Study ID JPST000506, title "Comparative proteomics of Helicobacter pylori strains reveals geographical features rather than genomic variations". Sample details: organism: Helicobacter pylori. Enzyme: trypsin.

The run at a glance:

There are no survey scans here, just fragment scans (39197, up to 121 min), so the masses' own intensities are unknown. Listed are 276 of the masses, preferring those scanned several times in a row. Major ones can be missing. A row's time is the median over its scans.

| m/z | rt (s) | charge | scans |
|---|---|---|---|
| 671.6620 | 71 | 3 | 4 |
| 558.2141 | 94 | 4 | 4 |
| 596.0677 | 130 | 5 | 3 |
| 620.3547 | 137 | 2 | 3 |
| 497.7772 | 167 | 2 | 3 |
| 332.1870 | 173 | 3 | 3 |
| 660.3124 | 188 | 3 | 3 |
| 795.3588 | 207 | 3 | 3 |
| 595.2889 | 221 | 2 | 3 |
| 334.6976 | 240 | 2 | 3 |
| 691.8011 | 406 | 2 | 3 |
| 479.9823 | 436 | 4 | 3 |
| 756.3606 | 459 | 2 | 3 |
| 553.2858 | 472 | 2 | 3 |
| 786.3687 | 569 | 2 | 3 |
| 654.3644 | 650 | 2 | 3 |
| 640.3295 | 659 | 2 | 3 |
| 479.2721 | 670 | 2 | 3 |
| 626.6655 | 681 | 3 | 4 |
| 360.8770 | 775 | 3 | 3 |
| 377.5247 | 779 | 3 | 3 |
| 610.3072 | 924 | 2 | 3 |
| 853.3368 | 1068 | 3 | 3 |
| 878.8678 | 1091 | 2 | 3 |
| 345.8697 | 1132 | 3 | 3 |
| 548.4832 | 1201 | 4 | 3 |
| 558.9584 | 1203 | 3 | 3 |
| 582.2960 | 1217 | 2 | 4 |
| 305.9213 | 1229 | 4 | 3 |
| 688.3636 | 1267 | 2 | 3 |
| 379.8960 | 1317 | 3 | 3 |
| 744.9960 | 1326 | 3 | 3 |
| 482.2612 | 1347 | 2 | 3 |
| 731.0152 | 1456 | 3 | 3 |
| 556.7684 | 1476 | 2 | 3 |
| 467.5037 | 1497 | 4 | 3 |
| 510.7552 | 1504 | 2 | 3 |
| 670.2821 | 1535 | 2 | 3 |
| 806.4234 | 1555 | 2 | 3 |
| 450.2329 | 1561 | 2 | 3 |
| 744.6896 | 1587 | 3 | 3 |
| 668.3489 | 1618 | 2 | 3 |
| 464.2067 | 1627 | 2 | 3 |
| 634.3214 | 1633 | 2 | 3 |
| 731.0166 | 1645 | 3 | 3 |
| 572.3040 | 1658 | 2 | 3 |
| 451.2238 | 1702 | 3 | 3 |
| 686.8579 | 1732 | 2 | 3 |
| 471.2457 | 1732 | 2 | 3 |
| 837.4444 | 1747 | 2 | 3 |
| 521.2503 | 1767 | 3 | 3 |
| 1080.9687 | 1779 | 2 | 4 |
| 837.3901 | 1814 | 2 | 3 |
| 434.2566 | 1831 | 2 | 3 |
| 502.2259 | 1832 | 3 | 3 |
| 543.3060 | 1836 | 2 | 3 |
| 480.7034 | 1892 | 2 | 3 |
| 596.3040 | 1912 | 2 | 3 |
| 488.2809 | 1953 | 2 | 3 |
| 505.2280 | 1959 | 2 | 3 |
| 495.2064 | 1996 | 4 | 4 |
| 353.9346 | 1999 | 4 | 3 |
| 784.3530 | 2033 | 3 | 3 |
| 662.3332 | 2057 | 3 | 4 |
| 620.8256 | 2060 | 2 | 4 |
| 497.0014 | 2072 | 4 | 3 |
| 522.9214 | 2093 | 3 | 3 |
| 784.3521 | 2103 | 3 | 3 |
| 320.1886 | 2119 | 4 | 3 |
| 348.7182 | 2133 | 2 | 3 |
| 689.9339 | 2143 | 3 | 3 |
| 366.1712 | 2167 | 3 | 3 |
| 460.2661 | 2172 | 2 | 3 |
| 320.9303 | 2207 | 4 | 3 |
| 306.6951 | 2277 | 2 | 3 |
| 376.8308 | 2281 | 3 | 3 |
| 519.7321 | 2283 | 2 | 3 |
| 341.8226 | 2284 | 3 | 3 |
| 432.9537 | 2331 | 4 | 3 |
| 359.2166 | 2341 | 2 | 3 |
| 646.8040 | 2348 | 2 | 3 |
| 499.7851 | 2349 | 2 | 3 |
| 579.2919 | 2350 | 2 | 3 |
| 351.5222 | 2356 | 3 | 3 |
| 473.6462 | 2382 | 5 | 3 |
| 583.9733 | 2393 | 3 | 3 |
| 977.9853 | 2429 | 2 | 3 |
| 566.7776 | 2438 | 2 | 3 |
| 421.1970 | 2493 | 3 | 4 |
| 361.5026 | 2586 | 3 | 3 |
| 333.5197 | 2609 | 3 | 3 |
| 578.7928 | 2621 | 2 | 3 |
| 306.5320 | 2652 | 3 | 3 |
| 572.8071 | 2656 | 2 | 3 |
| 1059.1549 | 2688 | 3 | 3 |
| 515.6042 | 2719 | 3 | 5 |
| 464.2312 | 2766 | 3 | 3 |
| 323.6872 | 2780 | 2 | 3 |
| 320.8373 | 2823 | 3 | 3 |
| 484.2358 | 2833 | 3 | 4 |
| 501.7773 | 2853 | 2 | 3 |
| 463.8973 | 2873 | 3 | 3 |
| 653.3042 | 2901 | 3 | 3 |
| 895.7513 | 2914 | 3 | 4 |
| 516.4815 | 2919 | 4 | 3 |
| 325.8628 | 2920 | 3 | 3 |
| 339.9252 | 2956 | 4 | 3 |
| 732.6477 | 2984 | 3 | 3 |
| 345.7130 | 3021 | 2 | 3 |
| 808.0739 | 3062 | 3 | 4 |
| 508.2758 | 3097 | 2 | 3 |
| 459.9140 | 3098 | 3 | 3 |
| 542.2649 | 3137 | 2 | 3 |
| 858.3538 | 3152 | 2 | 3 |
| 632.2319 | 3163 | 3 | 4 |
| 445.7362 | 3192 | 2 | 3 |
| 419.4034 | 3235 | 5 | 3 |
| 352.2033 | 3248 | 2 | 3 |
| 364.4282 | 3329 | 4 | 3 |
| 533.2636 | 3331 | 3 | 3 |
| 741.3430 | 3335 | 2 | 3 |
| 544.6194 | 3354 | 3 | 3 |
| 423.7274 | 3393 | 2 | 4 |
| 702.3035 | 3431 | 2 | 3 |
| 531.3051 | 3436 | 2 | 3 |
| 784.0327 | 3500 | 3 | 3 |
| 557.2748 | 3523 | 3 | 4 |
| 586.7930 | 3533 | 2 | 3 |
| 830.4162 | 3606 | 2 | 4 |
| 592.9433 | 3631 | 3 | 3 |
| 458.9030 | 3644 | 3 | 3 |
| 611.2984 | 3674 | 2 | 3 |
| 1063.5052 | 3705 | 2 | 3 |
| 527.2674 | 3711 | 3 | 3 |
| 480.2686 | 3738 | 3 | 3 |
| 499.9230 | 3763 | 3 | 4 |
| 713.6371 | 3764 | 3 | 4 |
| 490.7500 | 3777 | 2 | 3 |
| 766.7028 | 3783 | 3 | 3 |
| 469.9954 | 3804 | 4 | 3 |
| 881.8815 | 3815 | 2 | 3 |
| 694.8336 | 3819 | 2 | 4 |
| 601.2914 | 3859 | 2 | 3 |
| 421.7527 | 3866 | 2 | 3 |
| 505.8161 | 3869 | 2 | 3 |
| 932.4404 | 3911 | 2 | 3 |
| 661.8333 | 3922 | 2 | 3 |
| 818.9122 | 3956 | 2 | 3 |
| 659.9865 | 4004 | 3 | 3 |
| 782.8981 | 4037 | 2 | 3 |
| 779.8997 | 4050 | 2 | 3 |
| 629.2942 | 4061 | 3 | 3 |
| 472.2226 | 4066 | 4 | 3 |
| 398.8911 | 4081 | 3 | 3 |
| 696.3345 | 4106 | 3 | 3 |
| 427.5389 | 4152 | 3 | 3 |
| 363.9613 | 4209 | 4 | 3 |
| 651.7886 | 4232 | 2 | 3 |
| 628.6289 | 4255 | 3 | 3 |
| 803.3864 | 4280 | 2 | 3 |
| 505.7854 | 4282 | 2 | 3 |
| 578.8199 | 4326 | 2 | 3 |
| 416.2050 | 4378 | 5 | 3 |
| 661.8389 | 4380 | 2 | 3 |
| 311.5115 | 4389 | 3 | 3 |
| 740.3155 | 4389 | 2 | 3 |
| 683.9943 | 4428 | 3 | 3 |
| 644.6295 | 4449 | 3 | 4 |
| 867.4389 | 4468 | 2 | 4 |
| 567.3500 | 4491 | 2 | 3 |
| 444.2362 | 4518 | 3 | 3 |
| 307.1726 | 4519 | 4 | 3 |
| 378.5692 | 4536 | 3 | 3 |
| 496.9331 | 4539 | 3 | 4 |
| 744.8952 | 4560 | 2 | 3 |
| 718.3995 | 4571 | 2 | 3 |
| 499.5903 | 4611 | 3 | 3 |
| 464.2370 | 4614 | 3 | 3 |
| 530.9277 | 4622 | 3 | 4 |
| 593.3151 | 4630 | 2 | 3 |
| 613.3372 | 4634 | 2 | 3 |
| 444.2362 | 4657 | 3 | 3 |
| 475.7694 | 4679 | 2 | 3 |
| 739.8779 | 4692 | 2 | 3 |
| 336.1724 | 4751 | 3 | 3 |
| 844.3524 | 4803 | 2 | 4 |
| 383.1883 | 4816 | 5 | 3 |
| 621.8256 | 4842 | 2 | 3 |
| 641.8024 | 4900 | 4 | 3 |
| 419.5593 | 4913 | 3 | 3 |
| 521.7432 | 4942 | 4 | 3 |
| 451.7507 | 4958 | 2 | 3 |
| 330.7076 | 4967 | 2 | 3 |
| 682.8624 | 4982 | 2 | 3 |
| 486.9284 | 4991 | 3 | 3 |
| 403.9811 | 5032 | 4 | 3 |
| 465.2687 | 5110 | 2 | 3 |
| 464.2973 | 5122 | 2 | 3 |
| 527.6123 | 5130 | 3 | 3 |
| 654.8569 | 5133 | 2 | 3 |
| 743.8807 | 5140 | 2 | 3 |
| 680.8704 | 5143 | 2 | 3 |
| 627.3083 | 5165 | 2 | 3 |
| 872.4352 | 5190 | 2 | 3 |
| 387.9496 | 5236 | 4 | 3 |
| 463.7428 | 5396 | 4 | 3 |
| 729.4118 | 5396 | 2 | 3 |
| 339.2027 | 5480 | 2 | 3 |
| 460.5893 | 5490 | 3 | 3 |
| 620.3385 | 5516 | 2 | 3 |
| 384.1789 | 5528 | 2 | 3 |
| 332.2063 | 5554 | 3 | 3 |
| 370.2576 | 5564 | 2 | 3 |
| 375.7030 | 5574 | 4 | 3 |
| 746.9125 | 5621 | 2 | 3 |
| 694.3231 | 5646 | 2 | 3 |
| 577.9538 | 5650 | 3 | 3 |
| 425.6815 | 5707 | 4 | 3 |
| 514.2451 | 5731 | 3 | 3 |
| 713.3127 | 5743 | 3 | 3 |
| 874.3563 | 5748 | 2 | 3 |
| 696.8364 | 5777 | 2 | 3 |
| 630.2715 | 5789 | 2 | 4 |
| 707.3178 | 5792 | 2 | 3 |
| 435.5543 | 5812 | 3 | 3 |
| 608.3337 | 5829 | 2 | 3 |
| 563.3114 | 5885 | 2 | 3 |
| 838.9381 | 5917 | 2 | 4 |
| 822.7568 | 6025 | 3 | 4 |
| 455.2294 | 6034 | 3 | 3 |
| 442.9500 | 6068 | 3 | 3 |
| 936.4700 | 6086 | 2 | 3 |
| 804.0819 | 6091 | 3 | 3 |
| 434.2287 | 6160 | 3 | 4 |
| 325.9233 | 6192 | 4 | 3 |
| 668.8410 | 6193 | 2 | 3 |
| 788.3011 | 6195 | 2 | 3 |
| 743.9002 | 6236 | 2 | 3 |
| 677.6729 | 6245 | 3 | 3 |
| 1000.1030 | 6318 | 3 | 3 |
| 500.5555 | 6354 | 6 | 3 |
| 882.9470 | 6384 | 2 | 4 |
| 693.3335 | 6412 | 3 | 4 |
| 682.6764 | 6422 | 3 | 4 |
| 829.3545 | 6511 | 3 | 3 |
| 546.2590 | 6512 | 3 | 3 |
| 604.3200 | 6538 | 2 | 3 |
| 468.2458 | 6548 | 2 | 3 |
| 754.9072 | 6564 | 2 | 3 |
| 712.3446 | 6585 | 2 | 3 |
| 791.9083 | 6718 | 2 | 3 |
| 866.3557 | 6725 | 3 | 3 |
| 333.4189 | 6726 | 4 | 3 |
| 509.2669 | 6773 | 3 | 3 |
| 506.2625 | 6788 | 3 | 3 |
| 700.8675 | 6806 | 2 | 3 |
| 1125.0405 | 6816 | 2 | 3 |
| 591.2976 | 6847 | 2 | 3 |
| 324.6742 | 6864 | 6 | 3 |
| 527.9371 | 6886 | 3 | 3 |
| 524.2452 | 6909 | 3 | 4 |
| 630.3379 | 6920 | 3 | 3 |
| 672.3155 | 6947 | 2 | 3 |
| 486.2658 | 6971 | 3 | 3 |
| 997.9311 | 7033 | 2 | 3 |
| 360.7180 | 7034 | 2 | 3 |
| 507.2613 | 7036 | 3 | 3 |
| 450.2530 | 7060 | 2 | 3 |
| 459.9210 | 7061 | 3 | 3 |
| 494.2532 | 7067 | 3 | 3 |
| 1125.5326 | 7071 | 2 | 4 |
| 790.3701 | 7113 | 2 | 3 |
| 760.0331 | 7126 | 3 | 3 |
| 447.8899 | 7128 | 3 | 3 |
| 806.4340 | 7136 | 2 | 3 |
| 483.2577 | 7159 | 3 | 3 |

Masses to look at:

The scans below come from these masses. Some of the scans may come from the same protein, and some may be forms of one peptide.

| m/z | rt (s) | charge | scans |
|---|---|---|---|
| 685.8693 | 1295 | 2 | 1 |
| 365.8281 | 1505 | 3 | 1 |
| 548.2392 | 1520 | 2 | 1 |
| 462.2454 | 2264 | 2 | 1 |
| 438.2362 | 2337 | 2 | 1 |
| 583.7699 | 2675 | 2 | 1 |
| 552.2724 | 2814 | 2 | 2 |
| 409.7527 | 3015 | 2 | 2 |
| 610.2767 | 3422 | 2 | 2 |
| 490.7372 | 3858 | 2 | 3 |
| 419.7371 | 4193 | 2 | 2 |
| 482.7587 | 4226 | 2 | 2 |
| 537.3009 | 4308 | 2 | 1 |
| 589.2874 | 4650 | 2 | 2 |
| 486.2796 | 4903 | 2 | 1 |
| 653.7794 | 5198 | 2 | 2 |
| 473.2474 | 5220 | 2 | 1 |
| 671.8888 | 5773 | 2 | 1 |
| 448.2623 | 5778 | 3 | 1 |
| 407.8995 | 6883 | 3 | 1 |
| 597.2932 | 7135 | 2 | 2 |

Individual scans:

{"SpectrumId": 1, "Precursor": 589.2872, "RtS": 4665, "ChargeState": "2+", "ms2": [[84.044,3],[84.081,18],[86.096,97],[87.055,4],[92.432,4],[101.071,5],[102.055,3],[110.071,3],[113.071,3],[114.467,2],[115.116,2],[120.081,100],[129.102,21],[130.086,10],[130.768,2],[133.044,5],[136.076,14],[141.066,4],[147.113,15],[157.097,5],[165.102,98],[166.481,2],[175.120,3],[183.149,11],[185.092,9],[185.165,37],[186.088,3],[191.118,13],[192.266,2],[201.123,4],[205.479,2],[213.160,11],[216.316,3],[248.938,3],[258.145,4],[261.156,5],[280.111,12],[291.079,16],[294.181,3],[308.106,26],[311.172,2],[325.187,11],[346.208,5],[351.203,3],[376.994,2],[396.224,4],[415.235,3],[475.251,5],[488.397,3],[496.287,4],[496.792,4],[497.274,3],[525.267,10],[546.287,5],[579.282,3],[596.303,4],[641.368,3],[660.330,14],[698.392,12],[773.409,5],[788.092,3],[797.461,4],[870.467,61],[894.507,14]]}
Candidates, best first:
  FC[+57.0215]PLNAEAQK	0.99
Fragment assignments:
m/z 147.113: y1 +K
m/z 346.208: y3 +AQ
m/z 475.251: y4 +E
m/z 546.287: y5 +A
m/z 660.330: y6 +N
m/z 773.409: y7 +L
m/z 870.467: y8 +P
m/z 308.106: b2 +FC[+57.0215]
m/z 129.102: y1-H2O
m/z 130.086: y1-NH3
m/z 258.145: y2-NH3
m/z 280.111: a2
m/z 186.088: int(NA)
m/z 325.187: int(PLN)
m/z 396.224: int(PLNA)
m/z 525.267: int(PLNAE)
m/z 596.303: int(PLNAEA)
m/z 84.044: immonium E-H2O
m/z 84.081: immonium K-NH3
m/z 86.096: immonium L/I
m/z 87.055: immonium N
m/z 101.071: immonium Q
m/z 102.055: immonium E
m/z 120.081: immonium F
m/z 133.044: immonium C(cam)

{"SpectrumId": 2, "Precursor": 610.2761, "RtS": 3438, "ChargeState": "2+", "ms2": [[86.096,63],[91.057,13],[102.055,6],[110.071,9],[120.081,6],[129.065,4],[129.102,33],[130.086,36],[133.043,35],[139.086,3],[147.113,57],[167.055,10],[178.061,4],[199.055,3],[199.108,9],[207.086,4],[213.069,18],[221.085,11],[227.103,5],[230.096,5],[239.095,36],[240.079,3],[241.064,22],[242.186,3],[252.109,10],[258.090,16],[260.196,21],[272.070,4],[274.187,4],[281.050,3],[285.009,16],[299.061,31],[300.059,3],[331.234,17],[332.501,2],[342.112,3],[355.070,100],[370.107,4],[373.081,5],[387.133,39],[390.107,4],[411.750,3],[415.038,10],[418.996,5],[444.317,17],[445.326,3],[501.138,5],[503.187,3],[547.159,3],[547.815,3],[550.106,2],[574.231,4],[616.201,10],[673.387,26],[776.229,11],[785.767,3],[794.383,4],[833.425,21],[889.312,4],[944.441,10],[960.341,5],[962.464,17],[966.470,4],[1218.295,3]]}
Candidates, best first:
  C[+57.0215]PEC[+57.0215]GGDIALK	0.99
Fragment assignments:
m/z 147.113: y1 +K
m/z 260.196: y2 +L
m/z 331.234: y3 +A
m/z 444.317: y4 +I
m/z 673.387: y7 +GGD
m/z 833.425: y8 +C[+57.0215]
m/z 962.464: y9 +E
m/z 258.090: b2 +C[+57.0215]P
m/z 387.133: b3 +E
m/z 547.159: b4 +C[+57.0215]
m/z 776.229: b7 +GGD
m/z 889.312: b8 +I
m/z 129.102: y1-H2O
m/z 130.086: y1-NH3
m/z 242.186: y2-H2O
m/z 944.441: y9-H2O
m/z 240.079: b2-H2O
m/z 133.043: a1
m/z 230.096: a2
m/z 199.108: int(PE-CO)
m/z 227.103: int(PE)
m/z 390.107: int(C[+57.0215]GGD)
m/z 616.201: int(PEC[+57.0215]GGD)
m/z 86.096: immonium L/I
m/z 102.055: immonium E

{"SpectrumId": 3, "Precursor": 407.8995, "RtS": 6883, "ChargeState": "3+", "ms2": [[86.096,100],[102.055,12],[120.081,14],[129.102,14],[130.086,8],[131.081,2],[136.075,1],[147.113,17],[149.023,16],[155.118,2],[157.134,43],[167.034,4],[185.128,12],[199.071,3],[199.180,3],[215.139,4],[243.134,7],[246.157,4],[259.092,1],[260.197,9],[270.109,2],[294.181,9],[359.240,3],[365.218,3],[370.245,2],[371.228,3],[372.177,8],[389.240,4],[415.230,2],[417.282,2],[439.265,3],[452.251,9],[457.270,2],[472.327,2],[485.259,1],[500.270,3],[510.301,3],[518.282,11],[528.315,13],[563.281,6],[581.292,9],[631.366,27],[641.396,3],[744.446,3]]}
Candidates, best first:
  KQISALESAFK	0.99
Fragment assignments:
m/z 147.113: y1 +K
m/z 294.181: y2 +F
m/z 365.218: y3 +A
m/z 452.251: y4 +S
m/z 581.292: y5 +E
m/z 370.245: b3 +KQI
m/z 528.315: b5 +SA
m/z 641.396: b6 +L
m/z 129.102: y1-H2O
m/z 130.086: y1-NH3
m/z 563.281: y5-H2O
m/z 120.081: b2-H2O 2+
m/z 439.265: b4-H2O
m/z 510.301: b5-H2O
m/z 157.134: int(AL-CO)
m/z 185.128: int(AL)
m/z 215.139: int(LE-CO)
m/z 243.134: int(LE)
m/z 86.096: immonium L/I
m/z 102.055: immonium E

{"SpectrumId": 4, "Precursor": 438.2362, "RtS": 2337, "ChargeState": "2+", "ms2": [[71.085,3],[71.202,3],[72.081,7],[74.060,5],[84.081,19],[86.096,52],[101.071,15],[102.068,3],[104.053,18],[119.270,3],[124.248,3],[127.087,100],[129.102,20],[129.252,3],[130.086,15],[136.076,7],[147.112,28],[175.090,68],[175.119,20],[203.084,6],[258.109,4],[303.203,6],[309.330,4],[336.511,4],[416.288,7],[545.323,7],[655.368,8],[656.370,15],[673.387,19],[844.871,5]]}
Candidates, best first:
  AMQEIGVK	0.99
Fragment assignments:
m/z 147.112: y1 +K
m/z 303.203: y3 +GV
m/z 416.288: y4 +I
m/z 545.323: y5 +E
m/z 673.387: y6 +Q
m/z 203.084: b2 +AM
m/z 129.102: y1-H2O
m/z 130.086: y1-NH3
m/z 655.368: y6-H2O
m/z 175.090: a2
m/z 258.109: int(QE)
m/z 72.081: immonium V
m/z 84.081: immonium K-NH3
m/z 86.096: immonium L/I
m/z 101.071: immonium Q
m/z 104.053: immonium M

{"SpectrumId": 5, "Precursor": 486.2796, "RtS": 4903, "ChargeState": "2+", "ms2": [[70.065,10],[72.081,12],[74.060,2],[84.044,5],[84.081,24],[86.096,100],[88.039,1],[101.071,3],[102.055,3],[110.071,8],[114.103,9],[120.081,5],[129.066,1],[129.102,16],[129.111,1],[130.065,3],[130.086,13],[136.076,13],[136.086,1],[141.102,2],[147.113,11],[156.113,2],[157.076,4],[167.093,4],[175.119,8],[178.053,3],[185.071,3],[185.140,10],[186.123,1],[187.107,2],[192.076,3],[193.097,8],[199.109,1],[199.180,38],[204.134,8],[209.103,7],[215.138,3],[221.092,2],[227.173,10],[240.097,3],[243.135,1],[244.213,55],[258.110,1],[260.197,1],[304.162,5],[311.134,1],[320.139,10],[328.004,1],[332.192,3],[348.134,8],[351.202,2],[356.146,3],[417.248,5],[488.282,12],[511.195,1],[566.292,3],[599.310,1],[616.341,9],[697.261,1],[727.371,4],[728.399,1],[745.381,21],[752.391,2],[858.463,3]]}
Candidates, best first:
  LLEQAIER	0.99
Fragment assignments:
m/z 175.119: y1 +R
m/z 304.162: y2 +E
m/z 417.248: y3 +I
m/z 488.282: y4 +A
m/z 616.341: y5 +Q
m/z 745.381: y6 +E
m/z 858.463: y7 +L
m/z 227.173: b2 +LL
m/z 599.310: y5-NH3
m/z 727.371: y6-H2O
m/z 199.180: a2
m/z 215.138: int(LE-CO)
m/z 240.097: int(EQ-H2O)
m/z 243.135: int(LE)
m/z 258.110: int(EQ)
m/z 84.044: immonium E-H2O
m/z 86.096: immonium L/I
m/z 101.071: immonium Q
m/z 102.055: immonium E

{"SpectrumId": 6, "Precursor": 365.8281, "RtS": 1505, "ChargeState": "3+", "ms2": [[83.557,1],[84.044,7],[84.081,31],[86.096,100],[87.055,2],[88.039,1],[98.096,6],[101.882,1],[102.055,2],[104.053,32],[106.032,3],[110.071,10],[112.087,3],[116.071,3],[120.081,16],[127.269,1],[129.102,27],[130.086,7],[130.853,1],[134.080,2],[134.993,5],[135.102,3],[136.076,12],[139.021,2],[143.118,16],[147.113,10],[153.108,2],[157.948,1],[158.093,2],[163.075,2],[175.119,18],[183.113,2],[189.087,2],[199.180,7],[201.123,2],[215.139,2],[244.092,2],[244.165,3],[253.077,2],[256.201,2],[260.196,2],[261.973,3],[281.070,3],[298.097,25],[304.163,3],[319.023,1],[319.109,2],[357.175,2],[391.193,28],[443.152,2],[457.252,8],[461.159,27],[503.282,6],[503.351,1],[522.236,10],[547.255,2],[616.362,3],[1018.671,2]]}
Candidates, best first:
  C[+57.0215]HYLMSER	0.99
Fragment assignments:
m/z 175.119: y1 +R
m/z 304.163: y2 +E
m/z 391.193: y3 +S
m/z 522.236: y4 +M
m/z 298.097: b2 +C[+57.0215]H
m/z 461.159: b3 +Y
m/z 158.093: y1-NH3
m/z 443.152: b3-H2O
m/z 84.044: immonium E-H2O
m/z 86.096: immonium L/I
m/z 102.055: immonium E
m/z 104.053: immonium M
m/z 110.071: immonium H
m/z 112.087: immonium R-NH3
m/z 136.076: immonium Y

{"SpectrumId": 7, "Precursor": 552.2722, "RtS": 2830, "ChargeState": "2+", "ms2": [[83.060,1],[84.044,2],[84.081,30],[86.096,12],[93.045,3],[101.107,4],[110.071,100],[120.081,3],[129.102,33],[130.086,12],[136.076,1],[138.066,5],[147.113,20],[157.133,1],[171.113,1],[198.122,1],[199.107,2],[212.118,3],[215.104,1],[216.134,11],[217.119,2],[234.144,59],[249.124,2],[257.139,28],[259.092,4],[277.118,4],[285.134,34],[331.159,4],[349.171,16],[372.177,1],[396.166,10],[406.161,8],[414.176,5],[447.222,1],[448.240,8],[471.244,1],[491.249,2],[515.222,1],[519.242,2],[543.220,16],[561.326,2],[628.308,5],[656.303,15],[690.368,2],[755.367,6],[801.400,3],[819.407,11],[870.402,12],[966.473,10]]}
Candidates, best first:
  HFEEIVDSK	0.99
Fragment assignments:
m/z 147.113: y1 +K
m/z 234.144: y2 +S
m/z 349.171: y3 +D
m/z 448.240: y4 +V
m/z 561.326: y5 +I
m/z 690.368: y6 +E
m/z 819.407: y7 +E
m/z 966.473: y8 +F
m/z 285.134: b2 +HF
m/z 414.176: b3 +E
m/z 543.220: b4 +E
m/z 656.303: b5 +I
m/z 755.367: b6 +V
m/z 870.402: b7 +D
m/z 129.102: y1-H2O
m/z 130.086: y1-NH3
m/z 216.134: y2-H2O
m/z 217.119: y2-NH3
m/z 331.159: y3-H2O
m/z 801.400: y7-H2O
m/z 396.166: b3-H2O
m/z 257.139: a2
m/z 515.222: a4
m/z 628.308: a5
m/z 215.104: int(VD)
m/z 249.124: int(FE-CO)
m/z 259.092: int(EE)
m/z 277.118: int(FE)
m/z 372.177: int(EEI)
m/z 406.161: int(FEE)
m/z 471.244: int(EEIV)
m/z 519.242: int(FEEI)
m/z 84.044: immonium E-H2O
m/z 84.081: immonium K-NH3
m/z 86.096: immonium L/I
m/z 101.107: immonium K
m/z 110.071: immonium H
m/z 120.081: immonium F

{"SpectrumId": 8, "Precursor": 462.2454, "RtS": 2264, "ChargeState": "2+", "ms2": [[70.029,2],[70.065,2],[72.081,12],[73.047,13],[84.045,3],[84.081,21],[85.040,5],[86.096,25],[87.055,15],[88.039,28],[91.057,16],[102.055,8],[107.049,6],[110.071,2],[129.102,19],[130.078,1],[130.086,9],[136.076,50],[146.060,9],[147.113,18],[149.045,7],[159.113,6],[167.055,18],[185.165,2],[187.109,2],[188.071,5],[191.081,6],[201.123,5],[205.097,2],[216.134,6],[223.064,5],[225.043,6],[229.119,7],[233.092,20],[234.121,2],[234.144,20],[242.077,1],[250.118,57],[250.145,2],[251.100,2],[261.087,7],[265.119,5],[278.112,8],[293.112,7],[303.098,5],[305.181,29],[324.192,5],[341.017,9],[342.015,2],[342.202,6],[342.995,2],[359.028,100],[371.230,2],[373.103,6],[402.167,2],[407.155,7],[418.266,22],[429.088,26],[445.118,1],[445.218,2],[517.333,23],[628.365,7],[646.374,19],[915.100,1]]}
Candidates, best first:
  NYEVIASK	0.99
Fragment assignments:
m/z 147.113: y1 +K
m/z 234.144: y2 +S
m/z 305.181: y3 +A
m/z 418.266: y4 +I
m/z 517.333: y5 +V
m/z 646.374: y6 +E
m/z 278.112: b2 +NY
m/z 407.155: b3 +E
m/z 129.102: y1-H2O
m/z 130.086: y1-NH3
m/z 216.134: y2-H2O
m/z 201.123: y4-NH3 2+
m/z 628.365: y6-H2O
m/z 261.087: b2-NH3
m/z 87.055: a1
m/z 250.118: a2
m/z 229.119: int(EV)
m/z 265.119: int(YE-CO)
m/z 293.112: int(YE)
m/z 324.192: int(EVI-H2O)
m/z 342.202: int(EVI)
m/z 371.230: int(VIAS)
m/z 72.081: immonium V
m/z 84.045: immonium E-H2O
m/z 84.081: immonium K-NH3
m/z 86.096: immonium L/I
m/z 102.055: immonium E
m/z 136.076: immonium Y

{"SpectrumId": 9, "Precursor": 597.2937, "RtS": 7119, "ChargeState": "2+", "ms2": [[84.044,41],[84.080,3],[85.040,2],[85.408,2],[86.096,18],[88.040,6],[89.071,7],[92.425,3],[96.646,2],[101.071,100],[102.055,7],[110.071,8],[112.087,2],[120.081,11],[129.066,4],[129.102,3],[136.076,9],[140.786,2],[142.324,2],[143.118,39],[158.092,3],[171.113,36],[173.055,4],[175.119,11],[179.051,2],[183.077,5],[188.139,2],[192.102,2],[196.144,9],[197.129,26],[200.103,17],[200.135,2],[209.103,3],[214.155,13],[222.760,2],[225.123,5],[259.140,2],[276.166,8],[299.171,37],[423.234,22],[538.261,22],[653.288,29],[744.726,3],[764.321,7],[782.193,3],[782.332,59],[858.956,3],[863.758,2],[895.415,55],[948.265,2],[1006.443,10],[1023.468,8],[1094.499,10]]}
Candidates, best first:
  VAQIEDDFTR	0.99
Fragment assignments:
m/z 175.119: y1 +R
m/z 276.166: y2 +T
m/z 423.234: y3 +F
m/z 538.261: y4 +D
m/z 653.288: y5 +D
m/z 782.332: y6 +E
m/z 895.415: y7 +I
m/z 1023.468: y8 +Q
m/z 171.113: b2 +VA
m/z 299.171: b3 +Q
m/z 158.092: y1-NH3
m/z 259.140: y2-NH3
m/z 764.321: y6-H2O
m/z 1006.443: y8-NH3
m/z 143.118: a2
m/z 200.103: int(AQ)
m/z 84.044: immonium E-H2O
m/z 86.096: immonium L/I
m/z 88.040: immonium D
m/z 101.071: immonium Q
m/z 102.055: immonium E
m/z 112.087: immonium R-NH3
m/z 120.081: immonium F

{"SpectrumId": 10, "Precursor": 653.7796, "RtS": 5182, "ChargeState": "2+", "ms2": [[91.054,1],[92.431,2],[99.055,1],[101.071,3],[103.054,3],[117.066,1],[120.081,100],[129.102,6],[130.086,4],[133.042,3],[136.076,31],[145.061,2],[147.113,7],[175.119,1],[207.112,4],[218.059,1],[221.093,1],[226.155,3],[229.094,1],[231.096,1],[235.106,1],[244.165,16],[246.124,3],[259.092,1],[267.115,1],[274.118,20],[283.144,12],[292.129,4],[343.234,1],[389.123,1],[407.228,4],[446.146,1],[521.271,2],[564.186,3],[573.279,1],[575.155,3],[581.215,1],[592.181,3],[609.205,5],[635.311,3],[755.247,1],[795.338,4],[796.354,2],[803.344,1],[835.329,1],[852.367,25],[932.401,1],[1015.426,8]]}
Candidates, best first:
  GSFYGC[+57.0215]NNYPK	0.99
Fragment assignments:
m/z 147.113: y1 +K
m/z 244.165: y2 +P
m/z 407.228: y3 +Y
m/z 521.271: y4 +N
m/z 635.311: y5 +N
m/z 795.338: y6 +C[+57.0215]
m/z 852.367: y7 +G
m/z 1015.426: y8 +Y
m/z 145.061: b2 +GS
m/z 292.129: b3 +F
m/z 129.102: y1-H2O
m/z 130.086: y1-NH3
m/z 226.155: y2-H2O
m/z 835.329: y7-NH3
m/z 274.118: b3-H2O
m/z 117.066: a2
m/z 207.112: int(SF-CO)
m/z 218.059: int(GC[+57.0215])
m/z 221.093: int(YG)
m/z 229.094: int(NN)
m/z 235.106: int(SF)
m/z 389.123: int(C[+57.0215]NN)
m/z 446.146: int(GC[+57.0215]NN)
m/z 120.081: immonium F
m/z 133.042: immonium C(cam)
m/z 136.076: immonium Y

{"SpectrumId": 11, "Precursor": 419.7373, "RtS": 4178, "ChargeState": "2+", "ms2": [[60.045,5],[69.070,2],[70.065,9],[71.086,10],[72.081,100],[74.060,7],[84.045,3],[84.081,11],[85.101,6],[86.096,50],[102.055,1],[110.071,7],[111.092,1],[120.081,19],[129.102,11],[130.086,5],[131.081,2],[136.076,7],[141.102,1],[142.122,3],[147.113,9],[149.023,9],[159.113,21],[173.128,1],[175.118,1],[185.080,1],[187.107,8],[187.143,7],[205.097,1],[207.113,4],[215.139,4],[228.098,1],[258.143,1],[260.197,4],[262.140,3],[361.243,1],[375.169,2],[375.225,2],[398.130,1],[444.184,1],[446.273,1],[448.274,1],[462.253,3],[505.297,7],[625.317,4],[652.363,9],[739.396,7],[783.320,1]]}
Candidates, best first:
  VSFGSTIK	0.99
Fragment assignments:
m/z 147.113: y1 +K
m/z 260.197: y2 +I
m/z 361.243: y3 +T
m/z 448.274: y4 +S
m/z 505.297: y5 +G
m/z 652.363: y6 +F
m/z 739.396: y7 +S
m/z 187.107: b2 +VS
m/z 129.102: y1-H2O
m/z 130.086: y1-NH3
m/z 159.113: a2
m/z 187.143: int(TI-CO)
m/z 205.097: int(FG)
m/z 215.139: int(TI)
m/z 60.045: immonium S
m/z 72.081: immonium V
m/z 74.060: immonium T
m/z 84.081: immonium K-NH3
m/z 86.096: immonium L/I
m/z 120.081: immonium F

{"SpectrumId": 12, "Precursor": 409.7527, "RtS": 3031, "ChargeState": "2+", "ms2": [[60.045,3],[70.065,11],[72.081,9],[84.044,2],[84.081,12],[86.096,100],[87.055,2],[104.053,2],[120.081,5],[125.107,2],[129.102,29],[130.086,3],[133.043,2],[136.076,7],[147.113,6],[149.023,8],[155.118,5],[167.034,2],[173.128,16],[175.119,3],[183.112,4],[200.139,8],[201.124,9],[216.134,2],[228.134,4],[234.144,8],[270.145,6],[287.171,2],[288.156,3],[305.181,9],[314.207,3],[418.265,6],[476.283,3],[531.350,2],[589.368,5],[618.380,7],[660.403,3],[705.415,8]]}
Candidates, best first:
  LSSLIASK	0.99
Fragment assignments:
m/z 147.113: y1 +K
m/z 234.144: y2 +S
m/z 305.181: y3 +A
m/z 418.265: y4 +I
m/z 531.350: y5 +L
m/z 618.380: y6 +S
m/z 705.415: y7 +S
m/z 201.124: b2 +LS
m/z 288.156: b3 +S
m/z 129.102: y1-H2O
m/z 130.086: y1-NH3
m/z 216.134: y2-H2O
m/z 287.171: y3-H2O
m/z 183.112: b2-H2O
m/z 270.145: b3-H2O
m/z 173.128: a2
m/z 314.207: int(SLI)
m/z 60.045: immonium S
m/z 84.081: immonium K-NH3
m/z 86.096: immonium L/I

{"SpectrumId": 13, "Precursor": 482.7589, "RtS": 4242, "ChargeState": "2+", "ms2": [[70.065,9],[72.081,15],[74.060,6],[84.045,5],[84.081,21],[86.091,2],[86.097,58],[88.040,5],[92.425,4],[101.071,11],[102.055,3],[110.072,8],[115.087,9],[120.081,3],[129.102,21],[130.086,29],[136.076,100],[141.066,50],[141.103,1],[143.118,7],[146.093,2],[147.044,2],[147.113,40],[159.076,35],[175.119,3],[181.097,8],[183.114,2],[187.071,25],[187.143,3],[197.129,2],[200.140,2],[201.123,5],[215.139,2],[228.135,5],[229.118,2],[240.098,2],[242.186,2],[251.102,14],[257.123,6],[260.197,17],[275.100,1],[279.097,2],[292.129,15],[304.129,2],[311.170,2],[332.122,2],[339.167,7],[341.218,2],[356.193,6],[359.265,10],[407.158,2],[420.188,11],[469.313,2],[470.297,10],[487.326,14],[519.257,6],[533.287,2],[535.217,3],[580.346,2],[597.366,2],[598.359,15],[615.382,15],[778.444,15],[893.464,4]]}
Candidates, best first:
  ADYQQVLK	0.99
Fragment assignments:
m/z 147.113: y1 +K
m/z 260.197: y2 +L
m/z 359.265: y3 +V
m/z 487.326: y4 +Q
m/z 615.382: y5 +Q
m/z 778.444: y6 +Y
m/z 893.464: y7 +D
m/z 187.071: b2 +AD
m/z 129.102: y1-H2O
m/z 130.086: y1-NH3
m/z 242.186: y2-H2O
m/z 469.313: y4-H2O
m/z 470.297: y4-NH3
m/z 598.359: y5-NH3
m/z 332.122: b3-H2O
m/z 159.076: a2
m/z 200.140: int(QV-CO)
m/z 228.135: int(QV)
m/z 251.102: int(DY-CO)
m/z 257.123: int(QQ)
m/z 279.097: int(DY)
m/z 292.129: int(YQ)
m/z 341.218: int(QVL)
m/z 356.193: int(QQV)
m/z 407.158: int(DYQ)
m/z 420.188: int(YQQ)
m/z 519.257: int(YQQV)
m/z 535.217: int(DYQQ)
m/z 72.081: immonium V
m/z 84.045: immonium Q-NH3
m/z 84.081: immonium K-NH3
m/z 86.097: immonium L/I
m/z 88.040: immonium D
m/z 101.071: immonium Q
m/z 136.076: immonium Y

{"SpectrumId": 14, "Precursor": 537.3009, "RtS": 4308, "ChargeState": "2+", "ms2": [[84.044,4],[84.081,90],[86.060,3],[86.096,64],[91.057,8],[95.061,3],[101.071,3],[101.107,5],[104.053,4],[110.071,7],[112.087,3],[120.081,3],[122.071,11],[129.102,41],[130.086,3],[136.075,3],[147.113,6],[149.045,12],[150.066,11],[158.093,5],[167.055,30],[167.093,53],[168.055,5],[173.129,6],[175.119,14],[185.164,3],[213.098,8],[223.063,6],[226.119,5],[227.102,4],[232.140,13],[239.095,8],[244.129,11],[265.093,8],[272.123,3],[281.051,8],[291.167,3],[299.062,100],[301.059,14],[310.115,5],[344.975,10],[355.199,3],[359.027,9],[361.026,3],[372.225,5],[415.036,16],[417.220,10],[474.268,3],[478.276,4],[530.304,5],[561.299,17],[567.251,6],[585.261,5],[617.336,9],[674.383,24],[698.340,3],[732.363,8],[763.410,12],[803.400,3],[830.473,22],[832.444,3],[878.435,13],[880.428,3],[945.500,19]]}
Candidates, best first:
  KDGVLSLEGR	0.99
Fragment assignments:
m/z 175.119: y1 +R
m/z 232.140: y2 +G
m/z 474.268: y4 +LE
m/z 561.299: y5 +S
m/z 674.383: y6 +L
m/z 830.473: y8 +GV
m/z 945.500: y9 +D
m/z 244.129: b2 +KD
m/z 158.093: y1-NH3
m/z 226.119: b2-H2O
m/z 227.102: b2-NH3
m/z 101.107: a1
m/z 272.123: int(DGV)
m/z 84.044: immonium E-H2O
m/z 84.081: immonium K-NH3
m/z 86.096: immonium L/I
m/z 112.087: immonium R-NH3

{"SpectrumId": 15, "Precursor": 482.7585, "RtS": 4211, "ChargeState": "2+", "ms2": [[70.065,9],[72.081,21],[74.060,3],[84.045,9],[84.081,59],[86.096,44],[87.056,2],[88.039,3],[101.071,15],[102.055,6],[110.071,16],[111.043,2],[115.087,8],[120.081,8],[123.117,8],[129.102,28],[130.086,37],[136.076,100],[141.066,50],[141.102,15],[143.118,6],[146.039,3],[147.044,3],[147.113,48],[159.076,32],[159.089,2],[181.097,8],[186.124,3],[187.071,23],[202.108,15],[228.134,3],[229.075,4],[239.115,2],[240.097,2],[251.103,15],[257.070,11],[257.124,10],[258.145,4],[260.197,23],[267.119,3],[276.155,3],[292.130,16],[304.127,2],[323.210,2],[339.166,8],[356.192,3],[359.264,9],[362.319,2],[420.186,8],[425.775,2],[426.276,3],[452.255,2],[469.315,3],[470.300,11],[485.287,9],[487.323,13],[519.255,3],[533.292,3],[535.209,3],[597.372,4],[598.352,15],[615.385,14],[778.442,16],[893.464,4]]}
The same precursor as scan 13. The peaks in common include that scan's b2, y1, y2, y3, y4, y5, y6 and y7.
Candidates, best first:
  ADYQQVLK	0.99
Fragment assignments:
m/z 147.113: y1 +K
m/z 260.197: y2 +L
m/z 359.264: y3 +V
m/z 487.323: y4 +Q
m/z 615.385: y5 +Q
m/z 778.442: y6 +Y
m/z 893.464: y7 +D
m/z 187.071: b2 +AD
m/z 129.102: y1-H2O
m/z 130.086: y1-NH3
m/z 469.315: y4-H2O
m/z 470.300: y4-NH3
m/z 598.352: y5-NH3
m/z 159.076: a2
m/z 228.134: int(QV)
m/z 257.124: int(QQ)
m/z 292.130: int(YQ)
m/z 356.192: int(QQV)
m/z 420.186: int(YQQ)
m/z 519.255: int(YQQV)
m/z 72.081: immonium V
m/z 84.045: immonium Q-NH3
m/z 84.081: immonium K-NH3
m/z 86.096: immonium L/I
m/z 88.039: immonium D
m/z 101.071: immonium Q
m/z 136.076: immonium Y

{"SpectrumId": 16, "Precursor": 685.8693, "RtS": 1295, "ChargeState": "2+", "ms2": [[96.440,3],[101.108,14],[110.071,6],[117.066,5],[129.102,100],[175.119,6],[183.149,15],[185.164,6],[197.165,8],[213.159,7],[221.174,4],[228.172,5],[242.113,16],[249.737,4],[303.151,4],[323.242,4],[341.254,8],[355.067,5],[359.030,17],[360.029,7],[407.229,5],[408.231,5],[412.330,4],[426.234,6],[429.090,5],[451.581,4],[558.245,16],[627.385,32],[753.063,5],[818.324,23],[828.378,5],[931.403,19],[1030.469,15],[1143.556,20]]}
Candidates, best first:
  KVIVIMEHC[+57.0215]NK	0.99
Fragment assignments:
m/z 558.245: y4
m/z 818.324: y6 +ME
m/z 931.403: y7 +I
m/z 1030.469: y8 +V
m/z 1143.556: y9 +I
m/z 228.172: b2 +KV
m/z 341.254: b3 +I
m/z 129.102: y1-H2O
m/z 323.242: b3-H2O
m/z 101.108: a1
m/z 110.071: immonium H

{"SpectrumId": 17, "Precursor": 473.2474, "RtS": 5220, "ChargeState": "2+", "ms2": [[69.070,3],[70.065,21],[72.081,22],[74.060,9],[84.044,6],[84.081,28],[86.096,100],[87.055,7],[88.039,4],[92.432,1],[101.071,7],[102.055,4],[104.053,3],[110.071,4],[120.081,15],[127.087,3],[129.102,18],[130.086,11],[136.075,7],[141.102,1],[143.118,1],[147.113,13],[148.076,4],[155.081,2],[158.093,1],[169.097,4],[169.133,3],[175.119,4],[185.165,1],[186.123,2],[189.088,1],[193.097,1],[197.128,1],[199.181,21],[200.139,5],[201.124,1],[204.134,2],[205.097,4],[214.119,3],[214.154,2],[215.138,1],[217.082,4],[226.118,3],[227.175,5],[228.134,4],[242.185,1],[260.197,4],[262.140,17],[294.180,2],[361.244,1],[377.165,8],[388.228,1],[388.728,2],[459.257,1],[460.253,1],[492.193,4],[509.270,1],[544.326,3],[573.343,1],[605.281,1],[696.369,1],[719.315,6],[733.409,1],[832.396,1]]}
Candidates, best first:
  ILNLDN[+0.9840]DK	0.99
Fragment assignments:
m/z 147.113: y1 +K
m/z 262.140: y2 +D
m/z 377.165: y3 +N[+0.9840]
m/z 492.193: y4 +D
m/z 605.281: y5 +L
m/z 719.315: y6 +N
m/z 832.396: y7 +L
m/z 227.175: b2 +IL
m/z 129.102: y1-H2O
m/z 130.086: y1-NH3
m/z 199.181: a2
m/z 200.139: int(LN-CO)
m/z 228.134: int(LN)
m/z 84.081: immonium K-NH3
m/z 86.096: immonium L/I
m/z 87.055: immonium N
m/z 88.039: immonium D

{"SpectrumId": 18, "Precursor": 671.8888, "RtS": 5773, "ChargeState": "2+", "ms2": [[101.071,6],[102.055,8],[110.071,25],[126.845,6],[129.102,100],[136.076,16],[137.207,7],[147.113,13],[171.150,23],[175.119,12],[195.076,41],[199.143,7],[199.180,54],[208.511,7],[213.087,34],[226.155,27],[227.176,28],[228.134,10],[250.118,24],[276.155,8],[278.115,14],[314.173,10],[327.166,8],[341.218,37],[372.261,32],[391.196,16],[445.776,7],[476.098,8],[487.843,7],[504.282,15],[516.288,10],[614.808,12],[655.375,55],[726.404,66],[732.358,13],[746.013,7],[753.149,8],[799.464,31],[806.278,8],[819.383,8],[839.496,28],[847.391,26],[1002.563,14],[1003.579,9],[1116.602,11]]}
Candidates, best first:
  LLNYIAPGEPKK	0.99
Fragment assignments:
m/z 147.113: y1 +K
m/z 372.261: y3 +PK
m/z 655.375: y6 +PGE
m/z 726.404: y7 +A
m/z 839.496: y8 +I
m/z 1002.563: y9 +Y
m/z 1116.602: y10 +N
m/z 227.176: b2 +LL
m/z 341.218: b3 +N
m/z 504.282: b4 +Y
m/z 129.102: y1-H2O
m/z 199.180: a2
m/z 226.155: int(PK)
m/z 228.134: int(LN)
m/z 250.118: int(NY-CO)
m/z 278.115: int(NY)
m/z 391.196: int(LNY)
m/z 102.055: immonium E
m/z 136.076: immonium Y

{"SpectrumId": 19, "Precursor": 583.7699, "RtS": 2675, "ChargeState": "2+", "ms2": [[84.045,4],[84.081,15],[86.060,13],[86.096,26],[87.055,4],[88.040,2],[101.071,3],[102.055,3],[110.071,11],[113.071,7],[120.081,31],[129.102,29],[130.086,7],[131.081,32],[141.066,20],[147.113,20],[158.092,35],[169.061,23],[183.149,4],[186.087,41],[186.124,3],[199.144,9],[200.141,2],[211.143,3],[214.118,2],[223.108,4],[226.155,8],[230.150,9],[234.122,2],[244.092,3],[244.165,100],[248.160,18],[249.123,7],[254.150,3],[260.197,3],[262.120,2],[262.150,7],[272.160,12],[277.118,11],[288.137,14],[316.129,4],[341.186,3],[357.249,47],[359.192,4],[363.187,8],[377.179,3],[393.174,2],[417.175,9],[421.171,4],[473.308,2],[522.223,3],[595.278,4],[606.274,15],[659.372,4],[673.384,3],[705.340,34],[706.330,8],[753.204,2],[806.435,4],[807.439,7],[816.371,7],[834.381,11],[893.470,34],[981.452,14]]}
Candidates, best first:
  ANFEVNEDTK	0.99
Fragment assignments:
m/z 147.113: y1 +K
m/z 248.160: y2 +T
m/z 363.187: y3 +D
m/z 606.274: y5 +NE
m/z 705.340: y6 +V
m/z 834.381: y7 +E
m/z 981.452: y8 +F
m/z 186.087: b2 +AN
m/z 129.102: y1-H2O
m/z 130.086: y1-NH3
m/z 230.150: y2-H2O
m/z 816.371: y7-H2O
m/z 169.061: b2-NH3
m/z 316.129: b3-NH3
m/z 158.092: a2
m/z 84.045: immonium E-H2O
m/z 84.081: immonium K-NH3
m/z 87.055: immonium N
m/z 88.040: immonium D
m/z 102.055: immonium E
m/z 120.081: immonium F

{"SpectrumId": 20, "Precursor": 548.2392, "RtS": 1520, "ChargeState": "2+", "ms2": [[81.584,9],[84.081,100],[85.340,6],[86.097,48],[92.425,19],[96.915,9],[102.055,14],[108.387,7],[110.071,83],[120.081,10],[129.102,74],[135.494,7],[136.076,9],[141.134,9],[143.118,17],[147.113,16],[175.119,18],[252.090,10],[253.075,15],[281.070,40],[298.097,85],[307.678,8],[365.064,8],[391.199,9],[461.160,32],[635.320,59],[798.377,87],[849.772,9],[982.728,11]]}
Same neutral mass as scan 6, in a different charge state and at about the same time. Shared peaks include that scan's b2, b3, y1 and y3.
Candidates, best first:
  C[+57.0215]HYLMSER	0.95
Fragment assignments:
m/z 175.119: y1 +R
m/z 391.199: y3 +SE
m/z 635.320: y5 +LM
m/z 798.377: y6 +Y
m/z 298.097: b2 +C[+57.0215]H
m/z 461.160: b3 +Y
m/z 86.097: immonium L/I
m/z 102.055: immonium E
m/z 110.071: immonium H
m/z 136.076: immonium Y

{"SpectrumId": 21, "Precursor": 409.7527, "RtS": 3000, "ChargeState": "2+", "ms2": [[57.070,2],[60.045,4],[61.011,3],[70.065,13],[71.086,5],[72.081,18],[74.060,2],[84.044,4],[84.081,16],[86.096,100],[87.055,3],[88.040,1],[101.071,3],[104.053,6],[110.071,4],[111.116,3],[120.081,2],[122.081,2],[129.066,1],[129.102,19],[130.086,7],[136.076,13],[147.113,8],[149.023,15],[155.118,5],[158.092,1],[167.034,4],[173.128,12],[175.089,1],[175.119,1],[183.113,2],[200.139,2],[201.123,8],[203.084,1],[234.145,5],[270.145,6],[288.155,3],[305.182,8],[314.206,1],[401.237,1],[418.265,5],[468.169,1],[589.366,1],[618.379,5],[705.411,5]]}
The same precursor as scan 12. Shared peaks include that scan's b2, b3, y1, y2, y3, y4, y6 and y7.
Candidates, best first:
  LSSLIASK	0.99
Fragment assignments:
m/z 147.113: y1 +K
m/z 234.145: y2 +S
m/z 305.182: y3 +A
m/z 418.265: y4 +I
m/z 618.379: y6 +SL
m/z 705.411: y7 +S
m/z 201.123: b2 +LS
m/z 288.155: b3 +S
m/z 401.237: b4 +L
m/z 129.102: y1-H2O
m/z 130.086: y1-NH3
m/z 183.113: b2-H2O
m/z 270.145: b3-H2O
m/z 173.128: a2
m/z 314.206: int(SLI)
m/z 60.045: immonium S
m/z 84.081: immonium K-NH3
m/z 86.096: immonium L/I

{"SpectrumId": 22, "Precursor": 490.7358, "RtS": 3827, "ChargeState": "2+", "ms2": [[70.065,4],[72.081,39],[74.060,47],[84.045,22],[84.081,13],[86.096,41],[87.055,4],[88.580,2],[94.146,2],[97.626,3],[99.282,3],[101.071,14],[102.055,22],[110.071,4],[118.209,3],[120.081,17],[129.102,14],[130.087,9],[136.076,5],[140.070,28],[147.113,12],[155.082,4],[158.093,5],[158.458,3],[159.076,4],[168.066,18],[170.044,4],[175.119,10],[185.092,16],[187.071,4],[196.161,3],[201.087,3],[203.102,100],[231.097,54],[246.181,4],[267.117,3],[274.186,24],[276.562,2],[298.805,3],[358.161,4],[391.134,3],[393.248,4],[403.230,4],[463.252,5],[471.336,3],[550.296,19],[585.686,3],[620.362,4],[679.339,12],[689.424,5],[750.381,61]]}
Candidates, best first:
  TEAEFEVR	0.98
Fragment assignments:
m/z 175.119: y1 +R
m/z 274.186: y2 +V
m/z 403.230: y3 +E
m/z 550.296: y4 +F
m/z 679.339: y5 +E
m/z 750.381: y6 +A
m/z 231.097: b2 +TE
m/z 158.093: y1-NH3
m/z 74.060: a1
m/z 203.102: a2
m/z 201.087: int(EA)
m/z 72.081: immonium V
m/z 84.045: immonium E-H2O
m/z 102.055: immonium E
m/z 120.081: immonium F

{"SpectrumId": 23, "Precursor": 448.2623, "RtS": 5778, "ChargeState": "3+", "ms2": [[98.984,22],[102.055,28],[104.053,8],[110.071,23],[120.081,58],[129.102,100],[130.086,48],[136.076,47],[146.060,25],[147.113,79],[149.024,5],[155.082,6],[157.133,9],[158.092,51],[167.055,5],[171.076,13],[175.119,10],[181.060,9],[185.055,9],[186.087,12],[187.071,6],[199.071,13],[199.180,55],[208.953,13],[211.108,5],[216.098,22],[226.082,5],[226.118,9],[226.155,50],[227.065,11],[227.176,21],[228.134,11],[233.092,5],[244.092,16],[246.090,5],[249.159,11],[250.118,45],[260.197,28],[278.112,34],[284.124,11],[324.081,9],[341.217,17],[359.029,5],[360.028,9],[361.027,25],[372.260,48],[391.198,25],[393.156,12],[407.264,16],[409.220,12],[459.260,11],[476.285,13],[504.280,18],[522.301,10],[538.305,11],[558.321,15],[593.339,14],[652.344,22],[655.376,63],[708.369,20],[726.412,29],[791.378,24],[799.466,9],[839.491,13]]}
The same neutral mass as scan 18, at another charge and at about the same time. Recurring here: scan 18's b2, b3, b4, y1, y3, y6, y7 and y8.
Candidates, best first:
  LLNYIAPGEPKK	0.99
Fragment assignments:
m/z 147.113: y1 +K
m/z 372.260: y3 +PK
m/z 558.321: y5 +GE
m/z 655.376: y6 +P
m/z 726.412: y7 +A
m/z 839.491: y8 +I
m/z 227.176: b2 +LL
m/z 341.217: b3 +N
m/z 504.280: b4 +Y
m/z 129.102: y1-H2O
m/z 130.086: y1-NH3
m/z 199.180: a2
m/z 476.285: a4
m/z 226.118: int(APG)
m/z 284.124: int(PGE)
m/z 391.198: int(LNY)
m/z 102.055: immonium E
m/z 136.076: immonium Y

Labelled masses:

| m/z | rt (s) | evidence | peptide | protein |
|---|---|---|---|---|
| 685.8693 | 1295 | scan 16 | KVIVIMEHC[+57.0215]NK | scoB |
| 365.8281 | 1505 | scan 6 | C[+57.0215]HYLMSER | topA |
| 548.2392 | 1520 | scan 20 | C[+57.0215]HYLMSER | topA |
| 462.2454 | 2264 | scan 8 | NYEVIASK | topA |
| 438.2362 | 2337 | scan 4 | AMQEIGVK | a variant or close relative of mrp |
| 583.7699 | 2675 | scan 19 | ANFEVNEDTK | DNA 3'-5' helicase (A0A1A9H9X7) |
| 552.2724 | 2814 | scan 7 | HFEEIVDSK | topA |
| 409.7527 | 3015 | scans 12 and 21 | LSSLIASK | topA |
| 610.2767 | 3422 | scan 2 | C[+57.0215]PEC[+57.0215]GGDIALK | topA |
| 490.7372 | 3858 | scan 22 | TEAEFEVR | scoB |
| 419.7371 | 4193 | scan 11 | VSFGSTIK | greA |
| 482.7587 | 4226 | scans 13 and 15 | ADYQQVLK | topA |
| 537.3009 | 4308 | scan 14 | KDGVLSLEGR | motA |
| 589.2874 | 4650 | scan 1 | FC[+57.0215]PLNAEAQK | YifB family Mg chelatase-like AAA ATPase (A0A7K1P0C2) |
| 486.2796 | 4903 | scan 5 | LLEQAIER | YifB family Mg chelatase-like AAA ATPase (A0A7K1P0C2) |
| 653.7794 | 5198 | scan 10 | GSFYGC[+57.0215]NNYPK | topA |
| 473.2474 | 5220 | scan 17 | ILNLDN[+0.9840]DK | greA |
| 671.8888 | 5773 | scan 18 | LLNYIAPGEPKK | motA |
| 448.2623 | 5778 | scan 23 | LLNYIAPGEPKK | motA |
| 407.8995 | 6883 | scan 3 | KQISALESAFK | topA |
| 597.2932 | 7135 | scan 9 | VAQIEDDFTR | motA |

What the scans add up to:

- Scans 1 and 5: 2 peptides of YifB family Mg chelatase-like AAA ATPase (F7218_04555, A0A7K1P0C2). These scans cover residues 447-464 of its 506 residues.
- Scans 2, 3, 6, 7, 8, 10, 12, 13, 15, 20 and 21: 8 peptides of DNA topoisomerase 1 (topA, P55991). These scans cover residues 23-30, 150-157, 492-502, 510-518, 535-542, 663-673, 678-688 and 705-712 of its 736 residues.
- Scans 9, 14, 18 and 23: 3 peptides of Motility protein A (motA, P65410). These scans cover residues 90-109 and 241-252 of its 257 residues.
- Scans 11 and 17: 2 peptides of Transcription elongation factor GreA (greA, P64275). These scans cover residues 85-100 of its 164 residues.
- Scans 16 and 22: 2 peptides of Succinyl-CoA:3-ketoacid coenzyme A transferase subunit B (scoB, P56007). These scans cover residues 134-144 and 199-206 of its 207 residues.